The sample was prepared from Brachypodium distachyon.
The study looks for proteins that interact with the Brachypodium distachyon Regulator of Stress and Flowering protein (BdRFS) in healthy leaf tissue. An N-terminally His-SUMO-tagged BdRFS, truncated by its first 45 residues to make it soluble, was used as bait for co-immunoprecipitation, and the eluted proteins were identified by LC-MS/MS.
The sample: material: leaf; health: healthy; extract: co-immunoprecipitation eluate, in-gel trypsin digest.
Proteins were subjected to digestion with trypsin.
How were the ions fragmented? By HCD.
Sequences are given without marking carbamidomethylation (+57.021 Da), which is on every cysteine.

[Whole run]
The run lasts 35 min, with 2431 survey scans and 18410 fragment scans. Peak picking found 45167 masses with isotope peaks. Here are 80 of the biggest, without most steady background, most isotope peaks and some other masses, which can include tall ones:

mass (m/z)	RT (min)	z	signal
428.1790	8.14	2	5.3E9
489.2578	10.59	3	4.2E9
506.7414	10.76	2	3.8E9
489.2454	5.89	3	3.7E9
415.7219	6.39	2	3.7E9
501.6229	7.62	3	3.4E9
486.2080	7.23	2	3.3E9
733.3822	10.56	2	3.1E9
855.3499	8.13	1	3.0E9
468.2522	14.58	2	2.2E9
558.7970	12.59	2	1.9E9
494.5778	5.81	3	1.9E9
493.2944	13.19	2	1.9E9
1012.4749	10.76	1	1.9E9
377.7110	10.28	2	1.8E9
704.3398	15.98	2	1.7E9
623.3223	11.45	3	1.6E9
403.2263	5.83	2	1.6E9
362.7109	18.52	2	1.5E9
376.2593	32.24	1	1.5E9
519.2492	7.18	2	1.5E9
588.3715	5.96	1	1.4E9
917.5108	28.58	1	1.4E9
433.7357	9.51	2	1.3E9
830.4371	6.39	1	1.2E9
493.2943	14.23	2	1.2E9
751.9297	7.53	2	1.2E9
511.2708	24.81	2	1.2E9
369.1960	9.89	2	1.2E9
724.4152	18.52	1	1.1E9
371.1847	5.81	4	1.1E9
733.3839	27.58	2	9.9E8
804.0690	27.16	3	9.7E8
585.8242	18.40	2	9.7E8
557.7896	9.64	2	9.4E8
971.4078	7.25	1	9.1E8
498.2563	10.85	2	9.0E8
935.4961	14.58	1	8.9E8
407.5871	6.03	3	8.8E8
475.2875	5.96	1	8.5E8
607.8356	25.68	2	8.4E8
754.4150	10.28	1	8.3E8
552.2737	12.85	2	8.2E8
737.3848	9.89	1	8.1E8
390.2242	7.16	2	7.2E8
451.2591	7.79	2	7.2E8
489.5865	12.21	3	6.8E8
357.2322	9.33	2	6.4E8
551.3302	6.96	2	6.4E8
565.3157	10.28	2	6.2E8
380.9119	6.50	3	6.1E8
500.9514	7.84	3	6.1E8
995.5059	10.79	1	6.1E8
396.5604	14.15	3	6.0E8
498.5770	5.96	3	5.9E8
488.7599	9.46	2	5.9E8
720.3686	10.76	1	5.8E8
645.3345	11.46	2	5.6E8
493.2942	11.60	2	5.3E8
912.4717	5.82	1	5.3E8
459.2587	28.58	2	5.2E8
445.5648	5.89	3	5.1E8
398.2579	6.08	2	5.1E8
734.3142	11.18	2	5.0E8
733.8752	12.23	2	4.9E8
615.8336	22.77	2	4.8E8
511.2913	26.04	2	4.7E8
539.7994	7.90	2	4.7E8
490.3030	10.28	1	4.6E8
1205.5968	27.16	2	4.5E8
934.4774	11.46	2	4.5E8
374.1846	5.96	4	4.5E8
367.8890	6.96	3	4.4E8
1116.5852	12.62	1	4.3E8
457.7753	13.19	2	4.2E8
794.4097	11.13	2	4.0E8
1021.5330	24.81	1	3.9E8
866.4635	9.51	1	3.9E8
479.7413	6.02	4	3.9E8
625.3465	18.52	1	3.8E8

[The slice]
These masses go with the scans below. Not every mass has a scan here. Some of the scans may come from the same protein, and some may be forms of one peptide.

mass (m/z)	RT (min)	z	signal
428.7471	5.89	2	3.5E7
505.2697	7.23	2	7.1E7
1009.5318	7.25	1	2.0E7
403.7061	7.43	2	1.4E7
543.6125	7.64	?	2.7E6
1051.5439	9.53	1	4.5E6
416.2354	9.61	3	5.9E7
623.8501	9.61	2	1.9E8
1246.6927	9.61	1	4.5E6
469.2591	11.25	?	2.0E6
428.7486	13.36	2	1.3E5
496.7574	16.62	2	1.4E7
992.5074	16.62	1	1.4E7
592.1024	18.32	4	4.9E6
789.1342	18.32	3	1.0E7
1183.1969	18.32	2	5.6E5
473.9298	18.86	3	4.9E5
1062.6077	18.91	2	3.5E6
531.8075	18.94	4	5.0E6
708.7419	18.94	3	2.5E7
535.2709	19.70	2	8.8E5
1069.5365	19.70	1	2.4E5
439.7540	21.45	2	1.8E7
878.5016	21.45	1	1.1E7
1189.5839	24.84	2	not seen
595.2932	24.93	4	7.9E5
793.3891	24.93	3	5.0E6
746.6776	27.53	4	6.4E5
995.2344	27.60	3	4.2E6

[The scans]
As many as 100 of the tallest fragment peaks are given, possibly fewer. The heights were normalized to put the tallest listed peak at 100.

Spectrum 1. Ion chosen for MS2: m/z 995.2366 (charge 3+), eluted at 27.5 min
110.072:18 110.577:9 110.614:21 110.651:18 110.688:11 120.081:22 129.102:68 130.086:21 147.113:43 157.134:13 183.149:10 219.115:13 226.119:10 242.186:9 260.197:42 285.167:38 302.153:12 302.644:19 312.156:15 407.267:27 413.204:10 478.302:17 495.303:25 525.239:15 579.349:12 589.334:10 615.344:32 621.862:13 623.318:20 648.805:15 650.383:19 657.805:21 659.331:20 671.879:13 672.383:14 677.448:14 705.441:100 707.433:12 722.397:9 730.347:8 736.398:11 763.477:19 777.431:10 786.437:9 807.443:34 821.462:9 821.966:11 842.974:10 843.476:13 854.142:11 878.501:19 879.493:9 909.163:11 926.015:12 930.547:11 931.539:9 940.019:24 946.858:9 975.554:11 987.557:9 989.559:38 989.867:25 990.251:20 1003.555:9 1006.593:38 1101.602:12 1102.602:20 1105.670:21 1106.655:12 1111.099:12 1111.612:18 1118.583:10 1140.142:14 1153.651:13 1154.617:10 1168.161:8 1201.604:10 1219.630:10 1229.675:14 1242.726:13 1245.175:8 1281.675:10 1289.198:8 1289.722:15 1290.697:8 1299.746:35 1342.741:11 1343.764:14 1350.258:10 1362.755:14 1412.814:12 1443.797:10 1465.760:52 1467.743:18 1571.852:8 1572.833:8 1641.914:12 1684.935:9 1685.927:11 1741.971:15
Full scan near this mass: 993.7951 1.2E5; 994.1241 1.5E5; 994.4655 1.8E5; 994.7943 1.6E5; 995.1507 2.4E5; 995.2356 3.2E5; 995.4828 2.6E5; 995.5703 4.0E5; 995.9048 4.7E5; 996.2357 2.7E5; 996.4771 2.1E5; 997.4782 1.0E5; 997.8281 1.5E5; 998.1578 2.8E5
Assigned peaks: 147.11 (y1) | 260.20 (y2) | 407.27 (y3) | 478.30 (y4) | 579.35 (y5) | 650.38 (y6) | 763.48 (y7) | 878.50 (y8) | 1006.59 (y9) | 1105.67 (y10) | 1242.73 (y11) | 621.86 (y11^2+) | 1299.75 (y12) | 1412.81 (y13) | 1641.91 (y15) | 821.46 (y15^2+) | 1140.14 (y22^2+) | 1245.18 (y24^2+) | 1350.26 (y26^2+) | 285.17 (b3) | 495.30 (b5) | 705.44 (b7) | 930.55 (b10) | 987.56 (b11) | 1101.60 (b12) | 1229.68 (b13) | 615.34 (b13^2+) | 1342.74 (b14) | 671.88 (b14^2+) | 1443.80 (b15) | 722.40 (b15^2+) | 1571.85 (b16) | 786.44 (b16^2+) | 1684.94 (b17) | 842.97 (b17^2+) | 1741.97 (b18) | 940.02 (b19^2+) | 989.56 (b20^2+) | 1111.10 (b22^2+) | 1289.20 (b26^2+) | 1362.76 (b27^2+) | 129.10 (y1-H2O) | 130.09 (y1-NH3) | 242.19 (y2-H2O) | 777.43 (b16-H2O^2+) | 1102.60 (b22-NH3^2+) | 677.45 (a7) | 226.12 (int. PGA) | 525.24 (int. PGAGNQ) | 110.07 (imm H) | 120.08 (imm F) | 672.38 (b14^2+ M+1) | 821.97 (y15^2+ M+1) | 843.48 (b17^2+ M+1) | 1685.93 (b17 M+1)
Best hit: AGRPIPIPGAGNQITQLGHVKDLATAFIK (confidence 0.99)
Protein: NAD-dependent epimerase/dehydratase domain-containing protein (LOC100821428, I1IIN2)

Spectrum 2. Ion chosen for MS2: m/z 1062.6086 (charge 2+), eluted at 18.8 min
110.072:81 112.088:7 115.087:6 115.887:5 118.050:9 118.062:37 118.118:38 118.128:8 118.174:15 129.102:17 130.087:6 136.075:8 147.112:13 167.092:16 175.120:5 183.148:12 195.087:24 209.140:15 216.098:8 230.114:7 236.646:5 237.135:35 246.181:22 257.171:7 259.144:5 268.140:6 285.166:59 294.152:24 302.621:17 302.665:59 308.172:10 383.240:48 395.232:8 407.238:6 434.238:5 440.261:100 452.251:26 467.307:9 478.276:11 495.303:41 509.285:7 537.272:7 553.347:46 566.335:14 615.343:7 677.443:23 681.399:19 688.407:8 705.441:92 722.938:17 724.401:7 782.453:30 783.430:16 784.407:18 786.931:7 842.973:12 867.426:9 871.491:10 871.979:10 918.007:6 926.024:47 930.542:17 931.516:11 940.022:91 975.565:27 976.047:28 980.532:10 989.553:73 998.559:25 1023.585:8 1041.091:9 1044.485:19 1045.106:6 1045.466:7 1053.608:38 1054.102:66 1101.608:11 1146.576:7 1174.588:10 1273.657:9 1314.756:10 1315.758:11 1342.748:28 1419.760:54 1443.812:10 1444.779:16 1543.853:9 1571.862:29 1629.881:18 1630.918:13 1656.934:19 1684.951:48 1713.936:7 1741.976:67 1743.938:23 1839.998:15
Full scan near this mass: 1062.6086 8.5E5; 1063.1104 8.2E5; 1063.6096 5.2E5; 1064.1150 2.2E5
Against scan 1, this peptide measures about 859.49 Da lighter. Shared peaks include that scan's b15, b16, b17, b17^2+, b18, b19^2+, b20^2+ and y1. Moved by the same mass: that scan's y10 to 246.18 (y2 here), y11 to 383.24 (y3 here), y12 to 440.26 (y4 here).
Assigned peaks: 147.11 (y1) | 246.18 (y2) | 383.24 (y3) | 440.26 (y4) | 553.35 (y5) | 681.40 (y6) | 782.45 (y7) | 1023.59 (y9) | 1419.76 (y14) | 1629.88 (y16) | 998.56 (y19^2+) | 285.17 (b3) | 495.30 (b5) | 705.44 (b7) | 930.54 (b10) | 1101.61 (b12) | 615.34 (b13^2+) | 1342.75 (b14) | 1443.81 (b15) | 1571.86 (b16) | 1684.95 (b17) | 842.97 (b17^2+) | 1741.98 (b18) | 871.49 (b18^2+) | 940.02 (b19^2+) | 989.55 (b20^2+) | 129.10 (y1-H2O) | 130.09 (y1-NH3) | 268.14 (b3-NH3) | 478.28 (b5-NH3) | 688.41 (b7-NH3) | 931.52 (b19-NH3^2+) | 980.53 (b20-H2O^2+) | 257.17 (a3) | 467.31 (a5) | 677.44 (a7) | 1314.76 (a14) | 1053.61 (p-H2O^2+) | 1054.10 (p-NH3^2+) | 167.09 (int. GH-CO) | 195.09 (int. GH) | 209.14 (int. HV-CO) | 230.11 (int. TQ) | 237.14 (int. HV) | 308.17 (int. LGH) | 407.24 (int. LGHV) | 110.07 (imm H) | 112.09 (imm R-NH3) | 1315.76 (a14 M+1)
Best hit: AGRPIPIPGAGNQITQLGHVK (confidence 0.99)
Protein: NAD-dependent epimerase/dehydratase domain-containing protein (LOC100821428, I1IIN2)

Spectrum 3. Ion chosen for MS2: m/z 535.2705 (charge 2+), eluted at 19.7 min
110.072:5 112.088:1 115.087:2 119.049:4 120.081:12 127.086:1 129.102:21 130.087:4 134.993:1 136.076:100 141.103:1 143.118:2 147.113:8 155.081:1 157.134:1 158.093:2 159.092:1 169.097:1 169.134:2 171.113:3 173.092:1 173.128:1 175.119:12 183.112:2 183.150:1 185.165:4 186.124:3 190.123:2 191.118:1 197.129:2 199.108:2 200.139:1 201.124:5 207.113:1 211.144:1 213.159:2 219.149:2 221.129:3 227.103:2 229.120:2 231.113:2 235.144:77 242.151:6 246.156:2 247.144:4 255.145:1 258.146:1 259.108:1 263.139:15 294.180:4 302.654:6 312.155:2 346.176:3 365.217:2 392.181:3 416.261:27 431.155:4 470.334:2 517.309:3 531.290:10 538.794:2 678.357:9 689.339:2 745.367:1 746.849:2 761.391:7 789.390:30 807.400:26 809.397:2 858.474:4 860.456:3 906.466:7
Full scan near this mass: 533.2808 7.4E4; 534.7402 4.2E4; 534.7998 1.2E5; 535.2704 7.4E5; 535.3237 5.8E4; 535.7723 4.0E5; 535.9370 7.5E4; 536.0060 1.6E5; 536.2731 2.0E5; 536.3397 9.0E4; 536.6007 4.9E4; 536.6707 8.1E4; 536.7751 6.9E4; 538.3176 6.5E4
Assigned peaks: 175.12 (y1) | 246.16 (y2) | 416.26 (y4) | 531.29 (y5) | 678.36 (y6) | 807.40 (y7) | 906.47 (y8) | 263.14 (b2) | 392.18 (b3) | 158.09 (y1-NH3) | 789.39 (y7-H2O) | 235.14 (a2) | 143.12 (int. GL-CO) | 171.11 (int. GL) | 201.12 (int. VT[+27.9949]-CO) | 229.12 (int. VT[+27.9949]) | 242.15 (int. GLA) | 112.09 (imm R-NH3) | 120.08 (imm F) | 136.08 (imm Y)
Best hit: YVT[+27.9949]FDGLAR (confidence 0.90)
Protein: NAD-dependent epimerase/dehydratase domain-containing protein (LOC100821428, I1IIN2)

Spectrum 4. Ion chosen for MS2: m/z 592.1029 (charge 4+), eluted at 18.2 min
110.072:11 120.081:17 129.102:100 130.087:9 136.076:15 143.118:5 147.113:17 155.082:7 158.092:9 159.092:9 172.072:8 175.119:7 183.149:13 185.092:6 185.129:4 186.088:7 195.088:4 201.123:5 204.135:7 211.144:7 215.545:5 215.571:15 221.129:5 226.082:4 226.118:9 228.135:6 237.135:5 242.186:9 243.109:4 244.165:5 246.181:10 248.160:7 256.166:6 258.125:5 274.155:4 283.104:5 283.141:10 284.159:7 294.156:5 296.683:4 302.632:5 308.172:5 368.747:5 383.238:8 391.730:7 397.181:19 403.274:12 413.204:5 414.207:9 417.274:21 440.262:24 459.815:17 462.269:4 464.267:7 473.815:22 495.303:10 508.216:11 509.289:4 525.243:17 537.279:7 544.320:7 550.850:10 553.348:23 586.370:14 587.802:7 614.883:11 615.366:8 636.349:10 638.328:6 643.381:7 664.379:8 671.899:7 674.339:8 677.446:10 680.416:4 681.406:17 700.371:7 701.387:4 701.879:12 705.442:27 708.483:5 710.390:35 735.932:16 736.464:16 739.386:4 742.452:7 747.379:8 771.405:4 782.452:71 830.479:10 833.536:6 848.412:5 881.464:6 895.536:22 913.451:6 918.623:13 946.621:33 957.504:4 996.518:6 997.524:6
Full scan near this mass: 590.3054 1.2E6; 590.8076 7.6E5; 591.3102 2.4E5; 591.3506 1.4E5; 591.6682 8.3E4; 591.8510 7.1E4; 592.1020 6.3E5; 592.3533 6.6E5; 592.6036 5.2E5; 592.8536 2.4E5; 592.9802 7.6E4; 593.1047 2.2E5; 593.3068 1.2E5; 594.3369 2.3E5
Compared with scan 2, this peptide measures about 241.18 Da heavier. Recurring here: that scan's y1, y2, y3, y4, y5, y6 and y7. Moved by the same mass, divided by the ion's charge: scan 2's b7 to 946.62 (b9 here), b13^2+ to 735.93 (b15^2+ here).
Assigned peaks: 147.11 (y1) | 246.18 (y2) | 383.24 (y3) | 440.26 (y4) | 553.35 (y5) | 681.41 (y6) | 782.45 (y7) | 391.73 (y7^2+) | 895.54 (y8) | 710.39 (y14^2+) | 242.19 (b2) | 368.75 (b7^2+) | 833.54 (b8) | 417.27 (b8^2+) | 946.62 (b9) | 473.82 (b9^2+) | 550.85 (b11^2+) | 586.37 (b12^2+) | 614.88 (b13^2+) | 671.90 (b14^2+) | 735.93 (b15^2+) | 129.10 (y1-H2O) | 130.09 (y1-NH3) | 664.38 (y6-NH3) | 701.39 (y14-H2O^2+) | 701.88 (y14-NH3^2+) | 918.62 (a9) | 186.09 (int. GAG) | 226.12 (int. PGA) | 243.11 (int. AGN) | 283.14 (int. PGAG) | 294.16 (int. GHV) | 308.17 (int. LGH) | 397.18 (int. PGAGN) | 525.24 (int. PGAGNQ) | 110.07 (imm H)
Best hit: LKAGRPIPIPGAGNQITQLGHVK (confidence 0.99)
Protein: NAD-dependent epimerase/dehydratase domain-containing protein (LOC100821428, I1IIN2)

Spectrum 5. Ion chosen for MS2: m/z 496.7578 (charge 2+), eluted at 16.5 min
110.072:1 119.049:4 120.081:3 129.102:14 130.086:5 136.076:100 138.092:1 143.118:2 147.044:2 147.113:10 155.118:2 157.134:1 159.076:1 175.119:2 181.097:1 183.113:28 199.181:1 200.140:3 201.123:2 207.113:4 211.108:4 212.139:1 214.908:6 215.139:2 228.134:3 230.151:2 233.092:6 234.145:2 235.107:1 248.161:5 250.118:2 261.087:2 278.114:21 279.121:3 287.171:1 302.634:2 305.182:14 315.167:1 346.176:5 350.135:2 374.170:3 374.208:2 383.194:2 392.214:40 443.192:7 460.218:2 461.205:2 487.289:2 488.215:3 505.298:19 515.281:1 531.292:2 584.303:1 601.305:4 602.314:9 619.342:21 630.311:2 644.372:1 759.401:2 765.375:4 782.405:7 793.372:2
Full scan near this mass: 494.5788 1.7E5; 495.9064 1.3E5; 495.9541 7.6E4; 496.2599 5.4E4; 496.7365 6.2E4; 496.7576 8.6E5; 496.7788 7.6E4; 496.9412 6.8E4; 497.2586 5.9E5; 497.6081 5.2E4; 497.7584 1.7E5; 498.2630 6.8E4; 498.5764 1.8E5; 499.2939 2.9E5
Assigned peaks: 147.11 (y1) | 248.16 (y2) | 305.18 (y3) | 392.21 (y4) | 505.30 (y5) | 619.34 (y6) | 782.41 (y7) | 211.11 (b2) | 374.17 (b3) | 488.22 (b4) | 129.10 (y1-H2O) | 130.09 (y1-NH3) | 230.15 (y2-H2O) | 287.17 (y3-H2O) | 374.21 (y4-H2O) | 487.29 (y5-H2O) | 602.31 (y6-NH3) | 765.38 (y7-NH3) | 383.19 (y7-NH3^2+) | 183.11 (a2) | 346.18 (a3) | 460.22 (a4) | 159.08 (int. GT) | 200.14 (int. NI-CO) | 201.12 (int. IS) | 228.13 (int. NI) | 250.12 (int. YN-CO) | 278.11 (int. YN) | 315.17 (int. NIS) | 136.08 (imm Y)
Best hit: [-17.0265]-QVYNISGTK (confidence 0.99)
Protein: NAD-dependent epimerase/dehydratase domain-containing protein (LOC100821428, I1IIN2)

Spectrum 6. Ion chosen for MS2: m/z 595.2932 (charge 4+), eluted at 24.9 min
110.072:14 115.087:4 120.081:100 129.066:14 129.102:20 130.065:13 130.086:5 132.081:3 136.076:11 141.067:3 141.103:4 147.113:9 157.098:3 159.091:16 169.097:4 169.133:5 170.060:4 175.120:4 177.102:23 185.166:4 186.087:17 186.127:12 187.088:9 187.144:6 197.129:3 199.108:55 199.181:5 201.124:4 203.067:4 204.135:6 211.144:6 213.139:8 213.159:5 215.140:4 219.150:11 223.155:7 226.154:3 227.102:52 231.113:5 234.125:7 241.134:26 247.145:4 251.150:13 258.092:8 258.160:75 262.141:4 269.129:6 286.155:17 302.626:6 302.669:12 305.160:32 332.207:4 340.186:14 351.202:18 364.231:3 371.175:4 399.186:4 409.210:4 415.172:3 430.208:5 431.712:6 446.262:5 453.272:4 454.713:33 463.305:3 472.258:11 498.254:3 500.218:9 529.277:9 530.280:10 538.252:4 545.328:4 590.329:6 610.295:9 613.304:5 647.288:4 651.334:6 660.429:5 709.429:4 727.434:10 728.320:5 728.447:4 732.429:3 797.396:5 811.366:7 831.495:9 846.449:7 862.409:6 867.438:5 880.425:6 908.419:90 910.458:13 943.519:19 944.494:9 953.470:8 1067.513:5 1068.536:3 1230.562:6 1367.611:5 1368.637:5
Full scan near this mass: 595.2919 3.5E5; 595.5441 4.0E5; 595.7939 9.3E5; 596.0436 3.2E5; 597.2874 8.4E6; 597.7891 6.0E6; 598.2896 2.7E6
Assigned peaks: 147.11 (y1) | 204.14 (y2) | 351.20 (y3) | 613.30 (y5) | 728.32 (y6) | 953.47 (y8) | 1067.51 (y9) | 1230.56 (y10) | 1367.61 (y11) | 797.40 (y13^2+) | 910.46 (y15^2+) | 129.07 (b2) | 186.09 (b3) | 430.21 (b5) | 129.10 (y1-H2O) | 130.09 (y1-NH3) | 880.43 (b9-H2O) | 340.19 (int. PEI) | 364.23 (int. IIH) | 415.17 (int. HYN) | 453.27 (int. PEII) | 590.33 (int. PEIIH) | 110.07 (imm H) | 120.08 (imm F) | 136.08 (imm Y)
Best hit: AGGFPEPEIIHYNPKDFDFGK (confidence 0.99)
Protein: NAD-dependent epimerase/dehydratase domain-containing protein (LOC100821428, I1IIN2)

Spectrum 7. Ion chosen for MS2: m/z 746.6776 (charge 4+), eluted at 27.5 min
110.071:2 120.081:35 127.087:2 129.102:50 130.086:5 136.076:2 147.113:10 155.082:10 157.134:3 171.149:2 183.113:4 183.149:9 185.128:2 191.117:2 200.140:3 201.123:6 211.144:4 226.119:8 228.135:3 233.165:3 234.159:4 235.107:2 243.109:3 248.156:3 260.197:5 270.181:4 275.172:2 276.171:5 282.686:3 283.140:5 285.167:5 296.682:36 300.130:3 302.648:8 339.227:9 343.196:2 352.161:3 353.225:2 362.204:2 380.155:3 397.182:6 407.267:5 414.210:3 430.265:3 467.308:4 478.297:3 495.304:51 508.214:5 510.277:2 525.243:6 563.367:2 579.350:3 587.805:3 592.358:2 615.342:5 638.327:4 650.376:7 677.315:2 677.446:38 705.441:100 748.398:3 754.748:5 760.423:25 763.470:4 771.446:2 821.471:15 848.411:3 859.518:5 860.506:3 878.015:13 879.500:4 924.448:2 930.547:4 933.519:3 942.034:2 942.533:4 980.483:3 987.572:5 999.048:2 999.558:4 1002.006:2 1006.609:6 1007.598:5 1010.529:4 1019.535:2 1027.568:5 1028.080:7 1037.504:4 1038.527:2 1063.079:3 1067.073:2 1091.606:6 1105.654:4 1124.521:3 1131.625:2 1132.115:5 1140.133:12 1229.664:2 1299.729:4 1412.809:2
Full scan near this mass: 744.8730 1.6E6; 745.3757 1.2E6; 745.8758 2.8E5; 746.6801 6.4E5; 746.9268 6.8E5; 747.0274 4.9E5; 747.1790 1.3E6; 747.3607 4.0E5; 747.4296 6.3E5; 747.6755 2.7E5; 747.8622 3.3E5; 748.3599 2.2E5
Same neutral mass as scan 1, in a different charge state and at about the same time. Recurring here: scan 1's y6, y7, y9, y10, y12, y13, y15^2+ and y22^2+.
Assigned peaks: 147.11 (y1) | 260.20 (y2) | 407.27 (y3) | 478.30 (y4) | 579.35 (y5) | 650.38 (y6) | 763.47 (y7) | 1006.61 (y9) | 1105.65 (y10) | 1299.73 (y12) | 1412.81 (y13) | 821.47 (y15^2+) | 878.02 (y16^2+) | 942.03 (y17^2+) | 999.05 (y18^2+) | 1027.57 (y19^2+) | 1063.08 (y20^2+) | 1091.61 (y21^2+) | 1140.13 (y22^2+) | 760.42 (y22^3+) | 285.17 (b3) | 495.30 (b5) | 248.16 (b5^2+) | 592.36 (b6) | 296.68 (b6^2+) | 705.44 (b7) | 353.23 (b7^2+) | 859.52 (b9) | 430.27 (b9^2+) | 930.55 (b10) | 987.57 (b11) | 1229.66 (b13) | 615.34 (b13^2+) | 129.10 (y1-H2O) | 130.09 (y1-NH3) | 933.52 (y17-NH3^2+) | 1131.63 (y22-NH3^2+) | 467.31 (a5) | 677.45 (a7) | 127.09 (int. PG-CO) | 155.08 (int. PG) | 157.13 (int. LA-CO) | 183.15 (int. PI-CO) | 185.13 (int. LA) | 211.14 (int. PI) | 226.12 (int. PGA) | 243.11 (int. NQ) | 283.14 (int. PGAG) | 300.13 (int. GNQ) | 343.20 (int. QIT) | 397.18 (int. PGAGN) | 525.24 (int. PGAGNQ) | 110.07 (imm H) | 120.08 (imm F) | 942.53 (y17^2+ M+1) | 999.56 (y18^2+ M+1)
Best hit: AGRPIPIPGAGNQITQLGHVKDLATAFIK (confidence 0.99)
Protein: NAD-dependent epimerase/dehydratase domain-containing protein (LOC100821428, I1IIN2)

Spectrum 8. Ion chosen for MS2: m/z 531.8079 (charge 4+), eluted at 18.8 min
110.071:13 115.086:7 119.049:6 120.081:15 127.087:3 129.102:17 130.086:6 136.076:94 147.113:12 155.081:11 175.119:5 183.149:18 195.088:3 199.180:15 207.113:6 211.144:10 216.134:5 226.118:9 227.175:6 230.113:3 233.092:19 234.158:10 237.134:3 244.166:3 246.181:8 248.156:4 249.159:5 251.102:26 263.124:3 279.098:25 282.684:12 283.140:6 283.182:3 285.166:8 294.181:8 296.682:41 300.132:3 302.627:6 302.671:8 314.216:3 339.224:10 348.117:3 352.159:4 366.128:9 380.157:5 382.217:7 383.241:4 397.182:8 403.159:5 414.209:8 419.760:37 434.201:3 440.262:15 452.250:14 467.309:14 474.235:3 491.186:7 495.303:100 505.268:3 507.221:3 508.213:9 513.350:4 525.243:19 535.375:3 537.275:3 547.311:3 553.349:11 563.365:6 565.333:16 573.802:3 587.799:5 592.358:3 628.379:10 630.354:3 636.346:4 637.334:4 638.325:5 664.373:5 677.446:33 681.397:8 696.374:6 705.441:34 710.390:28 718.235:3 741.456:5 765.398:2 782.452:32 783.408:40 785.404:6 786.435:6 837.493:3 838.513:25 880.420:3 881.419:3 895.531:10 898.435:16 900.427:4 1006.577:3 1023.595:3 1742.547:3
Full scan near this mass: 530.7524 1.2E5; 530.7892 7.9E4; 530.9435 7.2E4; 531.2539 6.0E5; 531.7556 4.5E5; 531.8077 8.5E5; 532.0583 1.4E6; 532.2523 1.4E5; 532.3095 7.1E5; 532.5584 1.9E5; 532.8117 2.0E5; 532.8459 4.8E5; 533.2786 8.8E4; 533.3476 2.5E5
Same neutral mass as scan 2, at another charge and at about the same time. Recurring here: scan 2's y1, y2, y3, y4, y5, y6, y7 and y9.
Assigned peaks: 147.11 (y1) | 246.18 (y2) | 383.24 (y3) | 440.26 (y4) | 553.35 (y5) | 681.40 (y6) | 782.45 (y7) | 895.53 (y8) | 1023.60 (y9) | 710.39 (y14^2+) | 285.17 (b3) | 382.22 (b4) | 495.30 (b5) | 248.16 (b5^2+) | 592.36 (b6) | 296.68 (b6^2+) | 705.44 (b7) | 786.44 (b16^2+) | 129.10 (y1-H2O) | 130.09 (y1-NH3) | 664.37 (y6-NH3) | 1006.58 (y9-NH3) | 467.31 (a5) | 677.45 (a7) | 226.12 (int. PGA) | 283.14 (int. PGAG) | 300.13 (int. GNQ) | 397.18 (int. PGAGN) | 525.24 (int. PGAGNQ) | 110.07 (imm H)
Best hit: AGRPIPIPGAGNQITQLGHVK (confidence 0.99)
Protein: NAD-dependent epimerase/dehydratase domain-containing protein (LOC100821428, I1IIN2)

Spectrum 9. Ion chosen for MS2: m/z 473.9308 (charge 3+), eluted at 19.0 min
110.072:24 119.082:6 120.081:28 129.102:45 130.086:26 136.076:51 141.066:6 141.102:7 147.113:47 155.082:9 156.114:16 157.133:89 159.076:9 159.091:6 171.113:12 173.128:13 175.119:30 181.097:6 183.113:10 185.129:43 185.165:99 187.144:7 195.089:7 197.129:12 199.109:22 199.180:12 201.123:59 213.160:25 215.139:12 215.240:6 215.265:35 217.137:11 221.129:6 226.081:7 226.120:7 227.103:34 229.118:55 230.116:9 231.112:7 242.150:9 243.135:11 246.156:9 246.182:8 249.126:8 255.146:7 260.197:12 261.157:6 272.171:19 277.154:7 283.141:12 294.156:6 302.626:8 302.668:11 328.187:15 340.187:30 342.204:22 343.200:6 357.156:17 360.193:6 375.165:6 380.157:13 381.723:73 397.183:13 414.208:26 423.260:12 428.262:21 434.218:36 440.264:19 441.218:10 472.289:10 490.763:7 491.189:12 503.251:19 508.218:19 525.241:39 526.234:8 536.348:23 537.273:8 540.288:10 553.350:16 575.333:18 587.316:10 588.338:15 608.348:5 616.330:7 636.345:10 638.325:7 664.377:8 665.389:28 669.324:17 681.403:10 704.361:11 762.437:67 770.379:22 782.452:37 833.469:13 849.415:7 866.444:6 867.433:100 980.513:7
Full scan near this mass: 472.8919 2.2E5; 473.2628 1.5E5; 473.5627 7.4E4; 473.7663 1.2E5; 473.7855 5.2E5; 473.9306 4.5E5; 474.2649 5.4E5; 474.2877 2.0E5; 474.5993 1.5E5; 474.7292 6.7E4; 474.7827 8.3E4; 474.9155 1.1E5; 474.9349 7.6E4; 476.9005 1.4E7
Against scan 8, this peptide measures about 704.43 Da lighter. The peaks in common include scan 8's y1, y2, y4, y5, y6 and y7.
Assigned peaks: 147.11 (y1) | 246.18 (y2) | 440.26 (y4) | 553.35 (y5) | 681.40 (y6) | 782.45 (y7) | 155.08 (b2) | 226.12 (b3) | 283.14 (b4) | 397.18 (b5) | 525.24 (b6) | 638.33 (b7) | 867.43 (b9) | 980.51 (b10) | 129.10 (y1-H2O) | 130.09 (y1-NH3) | 664.38 (y6-NH3) | 380.16 (b5-NH3) | 508.22 (b6-NH3) | 849.42 (b9-H2O) | 255.15 (a4) | 294.16 (int. GHV) | 343.20 (int. QIT) | 110.07 (imm H)
Best hit: PGAGNQITQLGHVK (confidence 0.99)
Protein: NAD-dependent epimerase/dehydratase domain-containing protein (LOC100821428, I1IIN2)

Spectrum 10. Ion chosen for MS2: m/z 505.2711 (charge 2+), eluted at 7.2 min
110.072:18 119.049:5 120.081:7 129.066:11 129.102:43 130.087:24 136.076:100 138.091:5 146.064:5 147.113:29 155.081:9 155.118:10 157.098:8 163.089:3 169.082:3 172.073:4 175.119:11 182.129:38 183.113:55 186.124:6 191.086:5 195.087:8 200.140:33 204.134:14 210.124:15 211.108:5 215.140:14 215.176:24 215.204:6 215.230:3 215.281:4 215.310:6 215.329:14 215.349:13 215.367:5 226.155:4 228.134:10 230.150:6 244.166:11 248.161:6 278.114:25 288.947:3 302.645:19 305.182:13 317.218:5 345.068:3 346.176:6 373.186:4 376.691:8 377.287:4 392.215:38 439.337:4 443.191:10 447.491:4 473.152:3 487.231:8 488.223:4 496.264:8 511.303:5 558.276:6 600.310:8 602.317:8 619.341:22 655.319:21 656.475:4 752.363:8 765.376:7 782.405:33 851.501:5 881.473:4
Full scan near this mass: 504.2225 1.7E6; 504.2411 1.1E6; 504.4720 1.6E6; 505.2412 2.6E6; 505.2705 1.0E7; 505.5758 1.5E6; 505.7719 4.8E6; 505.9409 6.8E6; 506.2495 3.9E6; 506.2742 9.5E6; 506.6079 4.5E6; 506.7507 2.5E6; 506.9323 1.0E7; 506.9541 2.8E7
Relative to scan 5, the neutral mass is about 17.03 Da heavier. Shared peaks include scan 5's y1, y2, y3, y4, y6 and y7. Moved by the same mass: that scan's b2 to 228.13.
Assigned peaks: 147.11 (y1) | 248.16 (y2) | 305.18 (y3) | 392.22 (y4) | 619.34 (y6) | 782.41 (y7) | 881.47 (y8) | 228.13 (b2) | 129.10 (y1-H2O) | 130.09 (y1-NH3) | 230.15 (y2-H2O) | 602.32 (y6-NH3) | 765.38 (y7-NH3) | 210.12 (b2-H2O) | 211.11 (b2-NH3) | 373.19 (b3-H2O) | 487.23 (b4-H2O) | 600.31 (b5-H2O) | 200.14 (a2) | 496.26 (p-H2O^2+) | 278.11 (int. YN) | 136.08 (imm Y)
Best hit: QVYNISGTK (confidence 0.99)
Protein: NAD-dependent epimerase/dehydratase domain-containing protein (LOC100821428, I1IIN2)

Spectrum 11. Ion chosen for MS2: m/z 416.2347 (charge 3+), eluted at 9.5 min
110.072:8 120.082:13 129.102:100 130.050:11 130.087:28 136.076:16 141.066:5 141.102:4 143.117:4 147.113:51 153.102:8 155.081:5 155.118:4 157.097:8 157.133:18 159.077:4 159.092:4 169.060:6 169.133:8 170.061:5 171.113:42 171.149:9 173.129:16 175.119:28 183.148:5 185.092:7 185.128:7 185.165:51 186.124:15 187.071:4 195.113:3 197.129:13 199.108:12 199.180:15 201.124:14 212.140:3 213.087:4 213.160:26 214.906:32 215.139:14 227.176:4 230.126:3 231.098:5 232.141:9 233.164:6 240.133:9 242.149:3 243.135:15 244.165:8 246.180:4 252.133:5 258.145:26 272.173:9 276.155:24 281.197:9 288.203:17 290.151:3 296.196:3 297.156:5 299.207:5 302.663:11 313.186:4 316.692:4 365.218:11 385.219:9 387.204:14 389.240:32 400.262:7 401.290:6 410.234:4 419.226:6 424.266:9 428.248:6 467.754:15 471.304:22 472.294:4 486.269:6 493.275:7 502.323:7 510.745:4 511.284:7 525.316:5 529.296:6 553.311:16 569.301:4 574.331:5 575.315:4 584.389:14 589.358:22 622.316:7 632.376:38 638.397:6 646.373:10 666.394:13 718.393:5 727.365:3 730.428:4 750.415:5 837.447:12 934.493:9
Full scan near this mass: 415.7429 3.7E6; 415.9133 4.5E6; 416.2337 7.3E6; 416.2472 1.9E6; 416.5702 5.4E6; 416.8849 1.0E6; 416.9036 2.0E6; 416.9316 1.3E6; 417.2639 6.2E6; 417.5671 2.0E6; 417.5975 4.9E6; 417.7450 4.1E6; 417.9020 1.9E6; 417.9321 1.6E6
Assigned peaks: 147.11 (y1) | 276.16 (y2) | 389.24 (y3) | 502.32 (y4) | 589.36 (y5) | 718.39 (y6) | 410.23 (y7^2+) | 186.12 (b2) | 299.21 (b3) | 428.25 (b4) | 529.30 (b5) | 486.27 (b9^2+) | 129.10 (y1-H2O) | 130.09 (y1-NH3) | 258.15 (y2-H2O) | 281.20 (b3-H2O) | 141.10 (b3-H2O^2+) | 511.28 (b5-H2O) | 727.37 (b7-H2O)
Best hit: GKLETESLLEK (confidence 0.99)
Protein: NAD-dependent epimerase/dehydratase domain-containing protein (LOC100821428, I1IIN2)

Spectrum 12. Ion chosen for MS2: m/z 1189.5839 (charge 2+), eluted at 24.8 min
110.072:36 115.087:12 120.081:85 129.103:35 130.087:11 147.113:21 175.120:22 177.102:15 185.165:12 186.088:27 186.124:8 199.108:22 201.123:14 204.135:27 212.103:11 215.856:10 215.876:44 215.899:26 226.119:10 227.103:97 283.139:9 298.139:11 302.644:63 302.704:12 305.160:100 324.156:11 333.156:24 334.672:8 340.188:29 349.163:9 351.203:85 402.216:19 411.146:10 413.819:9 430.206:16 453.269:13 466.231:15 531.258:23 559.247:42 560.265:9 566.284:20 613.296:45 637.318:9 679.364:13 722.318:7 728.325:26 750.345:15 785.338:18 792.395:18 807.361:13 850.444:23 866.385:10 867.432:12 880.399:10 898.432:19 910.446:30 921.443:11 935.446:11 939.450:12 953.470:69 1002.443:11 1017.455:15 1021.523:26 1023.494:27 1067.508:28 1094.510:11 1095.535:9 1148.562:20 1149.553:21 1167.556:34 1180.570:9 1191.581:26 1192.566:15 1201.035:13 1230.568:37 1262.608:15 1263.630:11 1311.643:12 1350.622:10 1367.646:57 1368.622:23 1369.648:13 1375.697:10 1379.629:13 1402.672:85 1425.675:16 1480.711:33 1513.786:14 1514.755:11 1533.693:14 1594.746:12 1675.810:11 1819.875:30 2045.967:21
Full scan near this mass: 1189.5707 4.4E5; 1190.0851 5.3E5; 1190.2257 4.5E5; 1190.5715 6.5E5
Same neutral mass as scan 6, at another charge and at about the same time. Recurring here: that scan's y2, y3, y5, y6, y8, y9, y10 and y15^2+.
Assigned peaks: 147.11 (y1) | 204.14 (y2) | 351.20 (y3) | 466.23 (y4) | 613.30 (y5) | 728.33 (y6) | 953.47 (y8) | 1067.51 (y9) | 1230.57 (y10) | 1367.65 (y11) | 1480.71 (y12) | 1819.88 (y15) | 910.45 (y15^2+) | 2045.97 (y17) | 1023.49 (y17^2+) | 186.09 (b3) | 333.16 (b4) | 430.21 (b5) | 559.25 (b6) | 785.34 (b8) | 898.43 (b9) | 1148.56 (b11) | 1311.64 (b12) | 1425.68 (b13) | 129.10 (y1-H2O) | 130.09 (y1-NH3) | 186.12 (y2-H2O) | 935.45 (y8-H2O) | 1350.62 (y11-NH3) | 305.16 (a4) | 531.26 (a6) | 1180.57 (p-H2O^2+) | 199.11 (int. PE-CO) | 212.10 (int. NP) | 227.10 (int. PE) | 324.16 (int. PEP) | 340.19 (int. PEI) | 453.27 (int. PEII) | 566.28 (int. PEPEI) | 679.36 (int. PEPEII) | 750.35 (int. PKDFDF) | 110.07 (imm H) | 120.08 (imm F)
Best hit: AGGFPEPEIIHYNPKDFDFGK (confidence 0.99)
Protein: NAD-dependent epimerase/dehydratase domain-containing protein (LOC100821428, I1IIN2)

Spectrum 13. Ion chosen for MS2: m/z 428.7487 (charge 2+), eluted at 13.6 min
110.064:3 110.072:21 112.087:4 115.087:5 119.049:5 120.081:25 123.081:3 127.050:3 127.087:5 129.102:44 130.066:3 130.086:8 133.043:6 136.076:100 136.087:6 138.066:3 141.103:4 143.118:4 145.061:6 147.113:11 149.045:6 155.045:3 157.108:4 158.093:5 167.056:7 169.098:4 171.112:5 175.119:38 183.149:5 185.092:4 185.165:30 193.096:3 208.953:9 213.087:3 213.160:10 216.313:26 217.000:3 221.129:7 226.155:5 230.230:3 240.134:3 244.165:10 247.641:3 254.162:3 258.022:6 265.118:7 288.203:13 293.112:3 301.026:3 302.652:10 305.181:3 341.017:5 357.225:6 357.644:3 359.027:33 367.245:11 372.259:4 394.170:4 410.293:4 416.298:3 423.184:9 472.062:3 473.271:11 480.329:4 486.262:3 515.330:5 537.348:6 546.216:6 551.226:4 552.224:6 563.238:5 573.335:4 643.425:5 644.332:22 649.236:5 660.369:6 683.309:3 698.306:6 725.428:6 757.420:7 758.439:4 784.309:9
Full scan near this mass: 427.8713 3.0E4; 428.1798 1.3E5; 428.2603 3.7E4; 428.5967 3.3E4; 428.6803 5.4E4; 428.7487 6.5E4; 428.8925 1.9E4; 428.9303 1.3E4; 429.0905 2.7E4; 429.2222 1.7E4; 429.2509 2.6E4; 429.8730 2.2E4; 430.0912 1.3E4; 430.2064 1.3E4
Assigned peaks: 147.11 (y1) | 305.18 (y3) | 473.27 (y5) | 644.33 (y7) | 757.42 (y8) | 213.16 (b2) | 129.10 (y1-H2O) | 130.09 (y1-NH3) | 185.17 (a2)
Best hit: VLGNPAASK (confidence 0.90)
Protein: NAD-dependent epimerase/dehydratase domain-containing protein (LOC100821428, I1IIN2)

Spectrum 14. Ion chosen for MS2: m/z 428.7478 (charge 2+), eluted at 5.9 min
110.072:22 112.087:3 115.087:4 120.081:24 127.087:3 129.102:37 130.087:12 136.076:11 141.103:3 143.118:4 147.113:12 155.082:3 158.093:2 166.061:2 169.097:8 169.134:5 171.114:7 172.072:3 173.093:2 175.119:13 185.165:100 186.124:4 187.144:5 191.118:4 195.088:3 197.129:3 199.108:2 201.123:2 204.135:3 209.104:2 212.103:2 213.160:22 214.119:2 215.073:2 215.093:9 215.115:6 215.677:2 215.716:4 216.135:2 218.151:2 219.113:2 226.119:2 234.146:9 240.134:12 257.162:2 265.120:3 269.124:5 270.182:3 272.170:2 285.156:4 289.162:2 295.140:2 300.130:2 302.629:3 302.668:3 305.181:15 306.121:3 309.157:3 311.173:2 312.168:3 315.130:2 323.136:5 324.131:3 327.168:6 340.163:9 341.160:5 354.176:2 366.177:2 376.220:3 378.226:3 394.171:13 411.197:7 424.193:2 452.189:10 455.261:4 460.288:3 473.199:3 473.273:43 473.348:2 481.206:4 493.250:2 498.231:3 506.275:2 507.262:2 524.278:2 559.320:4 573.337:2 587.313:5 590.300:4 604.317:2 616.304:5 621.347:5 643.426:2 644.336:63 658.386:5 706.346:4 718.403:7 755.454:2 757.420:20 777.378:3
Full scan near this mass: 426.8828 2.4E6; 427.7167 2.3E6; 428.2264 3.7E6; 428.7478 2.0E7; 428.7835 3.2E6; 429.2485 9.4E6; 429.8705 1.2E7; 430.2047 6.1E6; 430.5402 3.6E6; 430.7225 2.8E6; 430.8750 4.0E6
Same precursor as scan 13, but 8 min earlier. The peaks in common include that scan's b2, y1, y3, y5, y7 and y8.
Assigned peaks: 147.11 (y1) | 234.15 (y2) | 305.18 (y3) | 376.22 (y4) | 473.27 (y5) | 587.31 (y6) | 644.34 (y7) | 757.42 (y8) | 213.16 (b2) | 270.18 (b3) | 129.10 (y1-H2O) | 130.09 (y1-NH3) | 216.14 (y2-H2O) | 455.26 (y5-H2O) | 285.16 (y6-H2O^2+) | 185.17 (a2) | 141.10 (int. PA-CO) | 143.12 (int. LG-CO) | 169.10 (int. PA) | 171.11 (int. LG) | 172.07 (int. GN) | 212.10 (int. NP) | 240.13 (int. PAA) | 269.12 (int. GNP) | 327.17 (int. PAAS) | 340.16 (int. GNPA) | 354.18 (int. NPAA)
Best hit: VLGNPAASK (confidence 0.99)
Protein: NAD-dependent epimerase/dehydratase domain-containing protein (LOC100821428, I1IIN2)

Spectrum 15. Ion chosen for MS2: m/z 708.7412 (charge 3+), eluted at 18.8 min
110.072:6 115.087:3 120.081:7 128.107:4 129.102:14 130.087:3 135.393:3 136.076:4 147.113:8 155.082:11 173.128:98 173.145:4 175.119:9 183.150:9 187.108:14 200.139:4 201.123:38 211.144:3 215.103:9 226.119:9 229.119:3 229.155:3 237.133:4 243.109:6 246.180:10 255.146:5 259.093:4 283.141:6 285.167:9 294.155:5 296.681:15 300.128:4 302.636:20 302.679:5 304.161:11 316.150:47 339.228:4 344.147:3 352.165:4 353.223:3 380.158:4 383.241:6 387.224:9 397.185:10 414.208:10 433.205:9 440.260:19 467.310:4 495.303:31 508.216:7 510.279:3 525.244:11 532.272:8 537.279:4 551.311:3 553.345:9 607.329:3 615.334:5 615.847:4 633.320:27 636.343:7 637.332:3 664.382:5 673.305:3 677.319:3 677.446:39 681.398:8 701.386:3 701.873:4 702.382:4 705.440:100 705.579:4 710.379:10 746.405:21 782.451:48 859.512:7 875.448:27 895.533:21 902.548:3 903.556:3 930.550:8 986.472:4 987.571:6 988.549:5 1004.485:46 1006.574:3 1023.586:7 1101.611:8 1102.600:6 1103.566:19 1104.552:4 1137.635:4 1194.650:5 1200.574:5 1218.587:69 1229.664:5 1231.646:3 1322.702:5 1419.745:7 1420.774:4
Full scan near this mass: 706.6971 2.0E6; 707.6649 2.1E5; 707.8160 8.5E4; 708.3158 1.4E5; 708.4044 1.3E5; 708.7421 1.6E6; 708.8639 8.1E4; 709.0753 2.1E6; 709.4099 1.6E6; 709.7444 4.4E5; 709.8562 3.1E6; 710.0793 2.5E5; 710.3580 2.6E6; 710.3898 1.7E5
The same neutral mass as scan 8, at another charge and at about the same time. The peaks in common include scan 8's y3, y4, y5, y6, y7, y8, y9 and y14^2+.
Assigned peaks: 147.11 (y1) | 246.18 (y2) | 383.24 (y3) | 440.26 (y4) | 553.35 (y5) | 681.40 (y6) | 782.45 (y7) | 895.53 (y8) | 1023.59 (y9) | 1137.64 (y10) | 1194.65 (y11) | 1322.70 (y13) | 710.38 (y14^2+) | 285.17 (b3) | 495.30 (b5) | 296.68 (b6^2+) | 705.44 (b7) | 353.22 (b7^2+) | 859.51 (b9) | 930.55 (b10) | 987.57 (b11) | 1101.61 (b12) | 551.31 (b12^2+) | 1229.66 (b13) | 615.33 (b13^2+) | 129.10 (y1-H2O) | 130.09 (y1-NH3) | 229.16 (y2-NH3) | 664.38 (y6-NH3) | 1006.57 (y9-NH3) | 701.39 (y14-H2O^2+) | 701.87 (y14-NH3^2+) | 467.31 (a5) | 677.45 (a7) | 226.12 (int. PGA) | 243.11 (int. AGN) | 283.14 (int. PGAG) | 294.16 (int. GHV) | 300.13 (int. GNQ) | 525.24 (int. PGAGNQ) | 110.07 (imm H)
Best hit: AGRPIPIPGAGNQITQLGHVK (confidence 0.99)
Protein: NAD-dependent epimerase/dehydratase domain-containing protein (LOC100821428, I1IIN2)

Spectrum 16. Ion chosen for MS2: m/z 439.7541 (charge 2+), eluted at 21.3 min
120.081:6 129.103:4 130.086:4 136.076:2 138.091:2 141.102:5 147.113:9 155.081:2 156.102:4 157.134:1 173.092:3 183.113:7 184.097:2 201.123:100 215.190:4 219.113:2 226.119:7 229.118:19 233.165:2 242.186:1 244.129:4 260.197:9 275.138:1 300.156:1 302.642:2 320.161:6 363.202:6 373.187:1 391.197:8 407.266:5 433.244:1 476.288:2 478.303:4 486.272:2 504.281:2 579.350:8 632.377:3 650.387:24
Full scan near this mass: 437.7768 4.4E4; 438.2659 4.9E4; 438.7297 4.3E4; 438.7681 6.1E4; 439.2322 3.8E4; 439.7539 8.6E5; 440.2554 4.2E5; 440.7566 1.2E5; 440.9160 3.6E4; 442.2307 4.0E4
Relative to scan 7, the neutral mass is about 2105.19 Da lighter. The peaks in common include that scan's y1, y2, y3, y4, y5 and y6.
Assigned peaks: 147.11 (y1) | 260.20 (y2) | 407.27 (y3) | 478.30 (y4) | 579.35 (y5) | 650.39 (y6) | 229.12 (b2) | 300.16 (b3) | 129.10 (y1-H2O) | 130.09 (y1-NH3) | 242.19 (y2-H2O) | 632.38 (y6-H2O) | 201.12 (a2) | 155.08 (int. AT-H2O) | 173.09 (int. AT) | 219.11 (int. AF) | 226.12 (int. ATA-H2O) | 244.13 (int. ATA) | 320.16 (int. TAF) | 391.20 (int. ATAF) | 433.24 (int. TAFI) | 120.08 (imm F)
Best hit: DLATAFIK (confidence 0.99)
Protein: NAD-dependent epimerase/dehydratase domain-containing protein (LOC100821428, I1IIN2)

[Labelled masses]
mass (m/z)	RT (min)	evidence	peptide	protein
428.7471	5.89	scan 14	VLGNPAASK	NAD-dependent epimerase/dehydratase domain-containing protein (I1IIN2)
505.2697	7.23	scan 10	QVYNISGTK	NAD-dependent epimerase/dehydratase domain-containing protein (I1IIN2)
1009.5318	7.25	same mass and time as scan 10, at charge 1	QVYNISGTK	NAD-dependent epimerase/dehydratase domain-containing protein (I1IIN2)
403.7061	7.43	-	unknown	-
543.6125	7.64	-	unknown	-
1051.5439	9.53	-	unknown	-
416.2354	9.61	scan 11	GKLETESLLEK	NAD-dependent epimerase/dehydratase domain-containing protein (I1IIN2)
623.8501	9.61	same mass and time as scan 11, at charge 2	GKLETESLLEK	NAD-dependent epimerase/dehydratase domain-containing protein (I1IIN2)
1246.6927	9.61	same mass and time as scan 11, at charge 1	GKLETESLLEK	NAD-dependent epimerase/dehydratase domain-containing protein (I1IIN2)
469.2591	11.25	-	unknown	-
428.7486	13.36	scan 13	VLGNPAASK	NAD-dependent epimerase/dehydratase domain-containing protein (I1IIN2)
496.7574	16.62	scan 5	[-17.0265]-QVYNISGTK	NAD-dependent epimerase/dehydratase domain-containing protein (I1IIN2)
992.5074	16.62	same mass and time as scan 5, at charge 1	[-17.0265]-QVYNISGTK	NAD-dependent epimerase/dehydratase domain-containing protein (I1IIN2)
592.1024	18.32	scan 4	LKAGRPIPIPGAGNQITQLGHVK	NAD-dependent epimerase/dehydratase domain-containing protein (I1IIN2)
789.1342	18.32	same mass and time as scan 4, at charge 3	LKAGRPIPIPGAGNQITQLGHVK	NAD-dependent epimerase/dehydratase domain-containing protein (I1IIN2)
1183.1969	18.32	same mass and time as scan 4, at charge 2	LKAGRPIPIPGAGNQITQLGHVK	NAD-dependent epimerase/dehydratase domain-containing protein (I1IIN2)
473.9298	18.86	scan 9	PGAGNQITQLGHVK	NAD-dependent epimerase/dehydratase domain-containing protein (I1IIN2)
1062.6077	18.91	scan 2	AGRPIPIPGAGNQITQLGHVK	NAD-dependent epimerase/dehydratase domain-containing protein (I1IIN2)
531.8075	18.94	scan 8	AGRPIPIPGAGNQITQLGHVK	NAD-dependent epimerase/dehydratase domain-containing protein (I1IIN2)
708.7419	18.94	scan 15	AGRPIPIPGAGNQITQLGHVK	NAD-dependent epimerase/dehydratase domain-containing protein (I1IIN2)
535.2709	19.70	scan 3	YVT[+27.9949]FDGLAR	NAD-dependent epimerase/dehydratase domain-containing protein (I1IIN2)
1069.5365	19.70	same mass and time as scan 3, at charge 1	YVT[+27.9949]FDGLAR	NAD-dependent epimerase/dehydratase domain-containing protein (I1IIN2)
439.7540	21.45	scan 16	DLATAFIK	NAD-dependent epimerase/dehydratase domain-containing protein (I1IIN2)
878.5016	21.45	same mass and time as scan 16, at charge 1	DLATAFIK	NAD-dependent epimerase/dehydratase domain-containing protein (I1IIN2)
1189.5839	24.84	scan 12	AGGFPEPEIIHYNPKDFDFGK	NAD-dependent epimerase/dehydratase domain-containing protein (I1IIN2)
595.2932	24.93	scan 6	AGGFPEPEIIHYNPKDFDFGK	NAD-dependent epimerase/dehydratase domain-containing protein (I1IIN2)
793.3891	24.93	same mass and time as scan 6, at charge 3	AGGFPEPEIIHYNPKDFDFGK	NAD-dependent epimerase/dehydratase domain-containing protein (I1IIN2)
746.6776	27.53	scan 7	AGRPIPIPGAGNQITQLGHVKDLATAFIK	NAD-dependent epimerase/dehydratase domain-containing protein (I1IIN2)
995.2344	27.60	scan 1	AGRPIPIPGAGNQITQLGHVKDLATAFIK	NAD-dependent epimerase/dehydratase domain-containing protein (I1IIN2)

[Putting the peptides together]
- Scans 1, 2, 3, 4, 5, 6, 7, 8, 9, 10, 11, 12, 13, 14, 15 and 16: 10 peptides of NAD-dependent epimerase/dehydratase domain-containing protein (LOC100821428, I1IIN2). These scans cover residues 189-199, 229-286 and 291-311 of its 378 residues.